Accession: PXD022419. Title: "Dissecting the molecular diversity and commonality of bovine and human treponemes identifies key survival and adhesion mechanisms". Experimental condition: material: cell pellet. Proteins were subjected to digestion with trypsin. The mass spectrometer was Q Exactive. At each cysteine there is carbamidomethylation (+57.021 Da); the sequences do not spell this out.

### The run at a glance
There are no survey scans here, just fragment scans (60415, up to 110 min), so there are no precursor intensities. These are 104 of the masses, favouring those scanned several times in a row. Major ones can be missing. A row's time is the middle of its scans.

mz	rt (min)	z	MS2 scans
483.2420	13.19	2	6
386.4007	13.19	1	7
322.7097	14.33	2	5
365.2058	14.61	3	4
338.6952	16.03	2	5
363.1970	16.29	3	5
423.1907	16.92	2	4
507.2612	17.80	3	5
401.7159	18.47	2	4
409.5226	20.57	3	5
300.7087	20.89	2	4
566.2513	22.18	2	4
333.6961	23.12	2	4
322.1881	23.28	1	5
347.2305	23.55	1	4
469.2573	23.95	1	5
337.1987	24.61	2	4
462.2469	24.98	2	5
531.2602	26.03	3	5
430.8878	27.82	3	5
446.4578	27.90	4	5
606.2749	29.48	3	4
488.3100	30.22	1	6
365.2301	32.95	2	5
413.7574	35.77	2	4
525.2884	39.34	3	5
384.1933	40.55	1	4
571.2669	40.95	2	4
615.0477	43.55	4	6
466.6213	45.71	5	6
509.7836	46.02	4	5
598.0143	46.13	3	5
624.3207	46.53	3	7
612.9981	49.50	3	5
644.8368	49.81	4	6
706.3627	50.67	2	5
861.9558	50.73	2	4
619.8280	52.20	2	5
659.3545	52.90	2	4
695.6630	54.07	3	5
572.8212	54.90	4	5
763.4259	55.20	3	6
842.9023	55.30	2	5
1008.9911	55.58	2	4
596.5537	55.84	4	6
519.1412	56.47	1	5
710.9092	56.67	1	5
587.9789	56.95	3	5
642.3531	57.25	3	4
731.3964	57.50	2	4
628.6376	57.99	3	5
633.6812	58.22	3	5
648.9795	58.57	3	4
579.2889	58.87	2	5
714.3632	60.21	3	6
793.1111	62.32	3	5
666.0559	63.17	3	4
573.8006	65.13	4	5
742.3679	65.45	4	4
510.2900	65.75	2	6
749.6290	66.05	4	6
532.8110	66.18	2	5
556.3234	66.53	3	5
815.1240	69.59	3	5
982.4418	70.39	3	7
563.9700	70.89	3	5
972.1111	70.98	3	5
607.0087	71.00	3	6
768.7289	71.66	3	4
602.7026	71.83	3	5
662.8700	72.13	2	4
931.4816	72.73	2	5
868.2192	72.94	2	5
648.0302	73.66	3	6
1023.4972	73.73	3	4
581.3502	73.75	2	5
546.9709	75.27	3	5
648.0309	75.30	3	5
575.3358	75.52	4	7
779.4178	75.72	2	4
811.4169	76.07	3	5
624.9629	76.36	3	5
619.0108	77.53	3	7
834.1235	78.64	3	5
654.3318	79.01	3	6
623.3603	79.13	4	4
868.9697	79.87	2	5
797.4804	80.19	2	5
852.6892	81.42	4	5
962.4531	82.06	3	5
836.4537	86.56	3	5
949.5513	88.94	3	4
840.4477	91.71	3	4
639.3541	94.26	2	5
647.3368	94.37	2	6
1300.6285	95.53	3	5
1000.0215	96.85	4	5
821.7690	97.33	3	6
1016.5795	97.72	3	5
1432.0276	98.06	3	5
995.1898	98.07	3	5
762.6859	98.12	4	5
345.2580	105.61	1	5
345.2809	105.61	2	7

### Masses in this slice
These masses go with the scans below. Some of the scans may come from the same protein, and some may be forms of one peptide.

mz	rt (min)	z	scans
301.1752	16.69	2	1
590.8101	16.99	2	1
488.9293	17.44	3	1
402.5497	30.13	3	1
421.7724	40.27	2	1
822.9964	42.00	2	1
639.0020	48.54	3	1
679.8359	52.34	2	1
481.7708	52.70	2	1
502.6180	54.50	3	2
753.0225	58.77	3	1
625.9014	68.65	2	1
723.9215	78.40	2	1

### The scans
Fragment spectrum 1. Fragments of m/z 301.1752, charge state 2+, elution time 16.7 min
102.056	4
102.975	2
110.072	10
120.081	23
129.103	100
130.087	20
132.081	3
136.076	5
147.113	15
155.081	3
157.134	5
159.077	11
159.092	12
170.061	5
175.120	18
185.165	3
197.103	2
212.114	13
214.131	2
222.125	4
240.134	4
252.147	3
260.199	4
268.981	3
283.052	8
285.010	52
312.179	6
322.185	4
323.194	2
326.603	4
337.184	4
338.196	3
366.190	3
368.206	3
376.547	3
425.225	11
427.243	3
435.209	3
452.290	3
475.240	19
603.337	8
Peaks accounted for: -
Ranking: no confident match

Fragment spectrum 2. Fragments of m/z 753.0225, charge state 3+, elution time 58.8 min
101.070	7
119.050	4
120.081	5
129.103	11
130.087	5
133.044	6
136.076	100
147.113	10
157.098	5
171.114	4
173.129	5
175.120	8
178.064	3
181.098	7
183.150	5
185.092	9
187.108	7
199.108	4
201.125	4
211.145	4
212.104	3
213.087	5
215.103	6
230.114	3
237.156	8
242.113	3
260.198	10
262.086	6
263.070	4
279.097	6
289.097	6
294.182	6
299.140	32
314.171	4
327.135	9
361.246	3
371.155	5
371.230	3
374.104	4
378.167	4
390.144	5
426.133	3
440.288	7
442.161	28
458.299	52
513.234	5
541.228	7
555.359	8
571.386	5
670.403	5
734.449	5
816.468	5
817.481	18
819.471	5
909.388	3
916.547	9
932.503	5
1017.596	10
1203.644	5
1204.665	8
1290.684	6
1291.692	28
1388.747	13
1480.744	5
Peaks accounted for: -
Ranking: no peptide assigned
Part of the spectrum fits: YYDVVTCQTQDM[Oxidation]YLPTLK [z=3] - y(1) 147.11, y(2) 260.20, b(2) 327.14, y(3) 361.25, b(3) 442.16, y(4) 458.30, b(4) 541.23, y(6) 734.45

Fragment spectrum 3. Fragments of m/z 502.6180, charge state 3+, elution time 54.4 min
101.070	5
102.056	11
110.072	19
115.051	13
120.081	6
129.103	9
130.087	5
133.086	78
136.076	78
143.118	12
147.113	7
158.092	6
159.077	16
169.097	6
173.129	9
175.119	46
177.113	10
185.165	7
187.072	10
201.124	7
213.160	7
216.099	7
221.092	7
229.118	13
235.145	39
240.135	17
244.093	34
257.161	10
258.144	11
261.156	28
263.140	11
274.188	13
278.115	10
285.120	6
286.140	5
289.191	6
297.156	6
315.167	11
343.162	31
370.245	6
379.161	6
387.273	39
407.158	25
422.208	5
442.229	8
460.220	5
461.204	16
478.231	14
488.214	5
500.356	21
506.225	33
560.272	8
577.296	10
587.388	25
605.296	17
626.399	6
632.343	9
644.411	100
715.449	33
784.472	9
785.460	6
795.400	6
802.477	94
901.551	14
Peaks accounted for:
102.06: E immonium
115.05: int(GG)
136.08: Y immonium
158.09: y(1)-17
159.08: int(SA)
173.13: int(SI-28)
175.12: y(1)
185.17: int(LV-28)
187.07: int(GE)
201.12: int(SI)
213.16: int(LV)
216.10: int(SAG)
221.09: int(YG)
229.12: int(EV)
235.15: a(2)
240.14: int(VSA-18)
244.09: int(GGE)
257.16: y(2)-17
258.14: int(VSA)
263.14: b(2)
274.19: y(2)
278.12: int(YGG)
286.14: int(GEV)
315.17: int(VSAG)
343.16: int(GGEV)
370.25: y(3)-17
387.27: y(3)
407.16: int(YGGE)
478.23: a(5)
488.21: b(5)-18
500.36: y(4)
506.23: b(5)
577.30: a(6)
587.39: y(5)
605.30: b(6)
626.40: y(6)-18
644.41: y(6)
715.45: y(7)
784.47: y(8)-18
785.46: y(8)-17
802.48: y(8)
901.55: y(9)
Ranking: {"VYGGEVVSAGSILVR": 0.99}
Protein: Large ribosomal subunit protein bL27 (rpmA, A0A0B7GYD3, Treponema phagedenis)

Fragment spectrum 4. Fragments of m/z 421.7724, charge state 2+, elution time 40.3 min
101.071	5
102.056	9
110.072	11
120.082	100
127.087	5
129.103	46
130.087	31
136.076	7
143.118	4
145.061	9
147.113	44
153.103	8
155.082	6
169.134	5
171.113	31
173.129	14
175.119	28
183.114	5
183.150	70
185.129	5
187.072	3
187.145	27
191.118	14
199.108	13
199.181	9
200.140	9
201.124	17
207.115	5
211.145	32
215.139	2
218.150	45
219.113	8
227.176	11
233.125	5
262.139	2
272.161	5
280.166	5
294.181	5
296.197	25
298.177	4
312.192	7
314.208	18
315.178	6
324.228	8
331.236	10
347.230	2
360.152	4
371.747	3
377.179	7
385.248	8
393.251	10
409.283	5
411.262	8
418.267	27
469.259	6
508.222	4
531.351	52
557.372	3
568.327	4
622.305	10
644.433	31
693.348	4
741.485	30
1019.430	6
Peaks accounted for:
129.10: y(1)-18
130.09: y(1)-17
147.11: y(1)
171.11: a(2)
199.11: b(2)
200.14: y(2)-18
201.12: y(2)-17
218.15: y(2)
272.16: int(SIA)
294.18: b(3)-18
312.19: b(3)
314.21: y(3)-17
324.23: int(PIL)
331.24: y(3)
385.25: int(LSIA)
411.26: int(PILS)
418.27: y(4)
531.35: y(5)
644.43: y(6)
741.49: y(7)
Ranking: {"TPILSIAK": 0.99}
Protein: Mannitol dehydrogenase family protein (FUT82_00220, A0AAE6M5X3, Treponema phagedenis)

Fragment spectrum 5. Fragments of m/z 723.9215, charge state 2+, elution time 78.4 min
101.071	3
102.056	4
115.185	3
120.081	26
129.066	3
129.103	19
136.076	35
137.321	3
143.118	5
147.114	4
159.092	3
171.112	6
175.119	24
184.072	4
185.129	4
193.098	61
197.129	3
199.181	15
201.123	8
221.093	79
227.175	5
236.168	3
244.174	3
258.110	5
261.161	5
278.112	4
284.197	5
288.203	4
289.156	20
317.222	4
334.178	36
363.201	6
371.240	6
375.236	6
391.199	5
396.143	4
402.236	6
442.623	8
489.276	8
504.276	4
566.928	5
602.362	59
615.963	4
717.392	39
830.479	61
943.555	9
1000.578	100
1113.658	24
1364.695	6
Peaks accounted for:
136.08: Y immonium
143.12: int(LG-28)
171.11: int(LG)
175.12: y(1)
193.10: a(2)
199.18: int(LL-28)
201.12: int(SL)
221.09: b(2)
227.18: int(LL)
284.20: int(LLG)
288.20: y(2)
334.18: b(3)
375.24: y(3)
489.28: y(4)
504.28: b(5)
602.36: y(5)
717.39: y(6)
830.48: y(7)
943.56: y(8)
1000.58: y(9)
1113.66: y(10)
Ranking: {"GYLLGILDLNSLR": 0.99}
Protein: Uncharacterized protein (FUT82_04325, A0AAE6M684, Treponema phagedenis)

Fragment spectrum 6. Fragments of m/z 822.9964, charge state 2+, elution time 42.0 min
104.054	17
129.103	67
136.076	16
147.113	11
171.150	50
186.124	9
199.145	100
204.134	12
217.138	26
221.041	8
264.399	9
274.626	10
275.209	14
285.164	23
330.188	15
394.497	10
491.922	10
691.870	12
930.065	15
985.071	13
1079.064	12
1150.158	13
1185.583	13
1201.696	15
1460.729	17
Peaks accounted for: -
Ranking: none found

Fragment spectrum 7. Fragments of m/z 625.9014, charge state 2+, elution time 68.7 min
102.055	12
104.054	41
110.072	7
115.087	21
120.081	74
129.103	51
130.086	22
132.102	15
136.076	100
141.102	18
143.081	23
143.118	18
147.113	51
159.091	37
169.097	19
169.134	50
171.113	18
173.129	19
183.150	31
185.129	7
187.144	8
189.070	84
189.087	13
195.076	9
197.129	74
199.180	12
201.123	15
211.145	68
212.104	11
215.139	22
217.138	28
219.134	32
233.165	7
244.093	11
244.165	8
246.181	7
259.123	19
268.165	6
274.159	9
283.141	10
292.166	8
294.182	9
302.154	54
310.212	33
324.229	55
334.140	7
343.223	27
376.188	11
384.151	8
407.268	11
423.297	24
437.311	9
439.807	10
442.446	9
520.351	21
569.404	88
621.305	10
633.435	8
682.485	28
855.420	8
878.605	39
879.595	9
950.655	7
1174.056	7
Peaks accounted for:
104.05: M immonium
129.10: y(1)-18
130.09: y(1)-17
147.11: y(1)
189.07: b(2)
246.18: y(2)
268.17: int(APV)
274.16: a(3)
302.15: b(3)
310.21: int(PVL)
324.23: int(LPL)
407.27: int(PVLP)
423.30: int(VLPL)
437.31: int(LPLI)
439.81: y(8)(2+)
520.35: int(PVLPL)
569.40: y(5)
633.44: int(PVLPLI)
682.49: y(6)
878.61: y(8)
Ranking: {"MGIAPVLPLIVK": 0.99}
Protein: Multidrug-efflux transporter (FUT82_15135, A0A0B7GV01, Treponema phagedenis)

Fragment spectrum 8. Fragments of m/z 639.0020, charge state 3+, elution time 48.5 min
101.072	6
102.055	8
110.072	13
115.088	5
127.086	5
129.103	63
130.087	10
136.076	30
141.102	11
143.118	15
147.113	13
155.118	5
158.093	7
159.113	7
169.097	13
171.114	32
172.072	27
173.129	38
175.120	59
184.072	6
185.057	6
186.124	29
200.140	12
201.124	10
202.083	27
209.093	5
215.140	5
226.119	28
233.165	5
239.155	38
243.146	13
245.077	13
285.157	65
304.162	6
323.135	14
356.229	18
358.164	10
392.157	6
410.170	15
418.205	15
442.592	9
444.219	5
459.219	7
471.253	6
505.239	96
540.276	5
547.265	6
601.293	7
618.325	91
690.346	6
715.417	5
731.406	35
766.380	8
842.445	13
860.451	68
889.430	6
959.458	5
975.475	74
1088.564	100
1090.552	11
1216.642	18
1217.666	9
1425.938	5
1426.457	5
Peaks accounted for:
102.06: E immonium
143.12: a(2)
158.09: y(1)-17
171.11: b(2)
172.07: int(GN)
173.13: int(LS-28)
175.12: y(1)
184.07: int(SN-18)
201.12: int(LS)
202.08: int(SN)
243.15: int(NK)
245.08: int(DE)
285.16: b(3)
304.16: y(2)
356.23: int(NKL)
358.16: int(LDE)
418.21: y(3)
444.22: int(SNNK)
471.25: b(5)
505.24: y(4)
601.29: y(5)-17
618.33: y(5)
731.41: y(6)
842.45: y(7)-18
860.45: y(7)
975.48: y(8)
1088.56: y(9)
1216.64: y(10)
Ranking: {"LGNVSNNKLDELLSNER": 0.99}
Protein: Mannitol dehydrogenase family protein (FUT82_00220, A0AAE6M5X3, Treponema phagedenis)

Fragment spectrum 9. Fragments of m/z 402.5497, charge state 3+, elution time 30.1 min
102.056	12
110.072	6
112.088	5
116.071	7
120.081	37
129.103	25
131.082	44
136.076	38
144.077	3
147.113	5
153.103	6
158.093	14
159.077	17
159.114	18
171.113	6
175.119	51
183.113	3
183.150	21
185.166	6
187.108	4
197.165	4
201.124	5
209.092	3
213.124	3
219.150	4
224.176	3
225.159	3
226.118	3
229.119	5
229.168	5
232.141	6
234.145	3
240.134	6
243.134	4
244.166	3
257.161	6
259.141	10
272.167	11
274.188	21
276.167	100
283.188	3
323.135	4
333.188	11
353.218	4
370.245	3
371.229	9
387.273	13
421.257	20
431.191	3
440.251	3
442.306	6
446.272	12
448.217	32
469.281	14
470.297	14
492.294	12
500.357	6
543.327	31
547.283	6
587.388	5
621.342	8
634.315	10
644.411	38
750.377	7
Peaks accounted for:
102.06: E immonium
112.09: R-17 immonium
120.08: F immonium
158.09: y(1)-17
175.12: y(1)
257.16: y(2)-17
274.19: y(2)
421.26: y(3)
492.29: y(4)
621.34: y(5)
750.38: y(6)
Ranking: {"NNKVEEAFVR": 0.99}
Protein: Mannitol dehydrogenase family protein (FUT82_00220, A0AAE6M5X3, Treponema phagedenis)
Further peaks fit a co-eluting peptide: KIEVVSVGDTR [z=3] - y(2) 276.17, b(3) 371.23, y(4) 448.22, b(4) 470.30, y(5) 547.28, y(6) 634.32

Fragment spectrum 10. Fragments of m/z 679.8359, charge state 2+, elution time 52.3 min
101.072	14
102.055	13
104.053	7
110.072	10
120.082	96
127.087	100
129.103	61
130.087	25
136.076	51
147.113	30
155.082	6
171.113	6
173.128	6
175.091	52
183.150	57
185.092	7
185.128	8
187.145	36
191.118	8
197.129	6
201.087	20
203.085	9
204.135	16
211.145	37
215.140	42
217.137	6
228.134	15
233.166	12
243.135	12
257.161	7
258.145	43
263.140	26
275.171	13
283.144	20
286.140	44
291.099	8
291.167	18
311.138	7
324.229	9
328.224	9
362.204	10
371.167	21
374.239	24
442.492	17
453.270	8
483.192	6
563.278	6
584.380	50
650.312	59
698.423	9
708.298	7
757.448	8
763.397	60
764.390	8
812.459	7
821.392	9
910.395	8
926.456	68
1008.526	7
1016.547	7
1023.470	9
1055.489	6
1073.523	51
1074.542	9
Peaks accounted for:
120.08: F immonium
129.10: y(1)-18
130.09: y(1)-17
136.08: Y immonium
147.11: y(1)
204.14: y(2)
258.15: a(3)
286.14: b(3)
291.17: y(3)
362.20: y(4)
563.28: y(6)
650.31: y(7)
763.40: y(8)
926.46: y(9)
1073.52: y(10)
Ranking: {"DGIFYISNSASGK": 0.99}
Protein: Uncharacterized protein (FUT82_04325, A0AAE6M684, Treponema phagedenis)
Further peaks fit a co-eluting peptide: AMGQENHAAIKPILEINANNPIVQK [z=4] - b(2) 203.09, y(2) 275.17, y(3) 374.24, y(5) 584.38, y(6) 698.42, y(7) 812.46, b(10) 1023.47

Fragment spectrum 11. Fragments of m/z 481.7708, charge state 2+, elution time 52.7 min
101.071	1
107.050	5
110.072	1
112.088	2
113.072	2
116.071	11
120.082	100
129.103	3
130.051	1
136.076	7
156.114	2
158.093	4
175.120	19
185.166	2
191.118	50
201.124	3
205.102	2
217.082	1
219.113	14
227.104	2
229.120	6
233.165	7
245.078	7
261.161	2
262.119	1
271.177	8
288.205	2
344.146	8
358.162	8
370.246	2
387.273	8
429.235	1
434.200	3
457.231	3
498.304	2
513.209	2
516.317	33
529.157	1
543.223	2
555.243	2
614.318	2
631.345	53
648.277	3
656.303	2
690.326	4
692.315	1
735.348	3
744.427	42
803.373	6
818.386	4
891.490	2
Peaks accounted for:
112.09: R-17 immonium
120.08: F immonium
158.09: y(1)-17
175.12: y(1)
191.12: a(2)
201.12: int(ID-28)
217.08: int(DE-28)
219.11: b(2)
229.12: int(ID)
233.17: int(FI-28)
245.08: int(DE)
261.16: int(FI)
271.18: y(2)-17
288.21: y(2)
344.15: int(DEV)
358.16: int(IDE)
370.25: y(3)-17
387.27: y(3)
457.23: int(IDEV)
498.30: y(4)-18
516.32: y(4)
614.32: y(5)-17
631.35: y(5)
744.43: y(6)
891.49: y(7)
Ranking: {"AFIDEVIR": 0.99}
Protein: Mannitol dehydrogenase family protein (FUT82_00220, A0AAE6M5X3, Treponema phagedenis)

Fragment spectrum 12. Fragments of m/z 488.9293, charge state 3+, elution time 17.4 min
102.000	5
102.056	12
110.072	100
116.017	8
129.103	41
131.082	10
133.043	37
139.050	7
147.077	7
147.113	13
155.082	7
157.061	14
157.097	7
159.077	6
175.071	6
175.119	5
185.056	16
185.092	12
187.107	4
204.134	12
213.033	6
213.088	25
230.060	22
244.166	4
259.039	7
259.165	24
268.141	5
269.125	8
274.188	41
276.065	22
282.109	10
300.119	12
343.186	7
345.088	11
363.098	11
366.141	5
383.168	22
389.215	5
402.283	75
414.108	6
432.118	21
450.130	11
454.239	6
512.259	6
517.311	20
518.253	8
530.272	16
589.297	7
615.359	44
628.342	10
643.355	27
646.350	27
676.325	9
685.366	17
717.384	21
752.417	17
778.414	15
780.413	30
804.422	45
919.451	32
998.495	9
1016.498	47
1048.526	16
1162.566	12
Peaks accounted for:
110.07: H immonium
129.10: y(1)-18
147.11: y(1)
187.11: y(2)-17
204.13: y(2)
268.14: b(2)-17
269.13: int(PGN)
343.19: y(7)(2+)
383.17: int(PGNN)
512.26: b(5)-18
530.27: b(5)
615.36: a(6)
643.36: b(6)
685.37: y(7)
752.42: a(7)
780.41: b(7)
1048.53: b(10)
1162.57: b(11)
Ranking: {"QRGTSIHPGNNVGK": 0.99}
Protein: Large ribosomal subunit protein bL27 (rpmA, A0A0B7GYD3, Treponema phagedenis)
Further peaks fit a co-eluting peptide: CDSSPDSAEDVRK [z=3] - b(2) 276.07, b(3) 363.10, y(3) 402.28, b(4) 450.13, y(4) 517.31, y(5) 646.35, y(7) 804.42, y(8) 919.45, y(9) 1016.50

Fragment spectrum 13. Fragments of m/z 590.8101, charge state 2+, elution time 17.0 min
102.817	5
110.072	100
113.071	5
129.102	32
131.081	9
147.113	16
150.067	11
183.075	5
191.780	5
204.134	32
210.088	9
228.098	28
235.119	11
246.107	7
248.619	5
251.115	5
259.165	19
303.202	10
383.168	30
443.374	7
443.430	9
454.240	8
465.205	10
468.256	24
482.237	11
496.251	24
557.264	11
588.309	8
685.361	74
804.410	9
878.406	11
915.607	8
Against scan 12, this peptide measures about 284.16 Da lighter. Recurring here: that scan's y(1), y(2) and y(7). Shifted by that mass: that scan's b(5) to 246.11 (b(3) here), b(7) to 496.25 (b(5) here), b(11) to 878.41 (b(9) here).
Peaks accounted for:
110.07: H immonium
129.10: y(1)-18
131.08: a(2)
147.11: y(1)
204.13: y(2)
228.10: b(3)-18
235.12: int(HP)
246.11: b(3)
303.20: y(3)
383.17: int(PGNN)
468.26: y(9)(2+)
482.24: int(PGNNV)
496.25: b(5)
588.31: y(6)
685.36: y(7)
878.41: b(9)
Ranking: {"GTSIHPGNNVGK": 0.99}
Protein: Large ribosomal subunit protein bL27 (rpmA, A0A0B7GYD3, Treponema phagedenis)

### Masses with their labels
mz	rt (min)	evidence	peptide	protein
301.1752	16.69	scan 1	unknown	-
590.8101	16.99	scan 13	GTSIHPGNNVGK	rpmA
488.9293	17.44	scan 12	QRGTSIHPGNNVGK	rpmA
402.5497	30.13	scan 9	NNKVEEAFVR	Mannitol dehydrogenase family protein (A0AAE6M5X3)
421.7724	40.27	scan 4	TPILSIAK	Mannitol dehydrogenase family protein (A0AAE6M5X3)
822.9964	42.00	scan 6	unknown	-
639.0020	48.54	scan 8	LGNVSNNKLDELLSNER	Mannitol dehydrogenase family protein (A0AAE6M5X3)
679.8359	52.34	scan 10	DGIFYISNSASGK	Uncharacterized protein (A0AAE6M684)
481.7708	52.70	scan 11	AFIDEVIR	Mannitol dehydrogenase family protein (A0AAE6M5X3)
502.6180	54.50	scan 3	VYGGEVVSAGSILVR	rpmA
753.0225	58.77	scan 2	unknown	-
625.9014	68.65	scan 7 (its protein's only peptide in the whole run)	MGIAPVLPLIVK	Multidrug-efflux transporter (A0A0B7GV01) (rests on one peptide)
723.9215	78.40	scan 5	GYLLGILDLNSLR	Uncharacterized protein (A0AAE6M684)

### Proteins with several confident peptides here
- Scans 3, 12 and 13: 3 peptides of Large ribosomal subunit protein bL27 (rpmA, A0A0B7GYD3, Treponema phagedenis). These scans cover residues 25-53 of its 86 residues.
- Scans 4, 8, 9 and 11: 4 peptides of Mannitol dehydrogenase family protein (FUT82_00220, A0AAE6M5X3, Treponema phagedenis). These scans cover residues 204-211, 216-225, 378-385 and 474-490 of its 528 residues.
- Scans 5 and 10: 2 peptides of Uncharacterized protein (FUT82_04325, A0AAE6M684, Treponema phagedenis). These scans cover residues 70-82 and 345-357 of its 409 residues.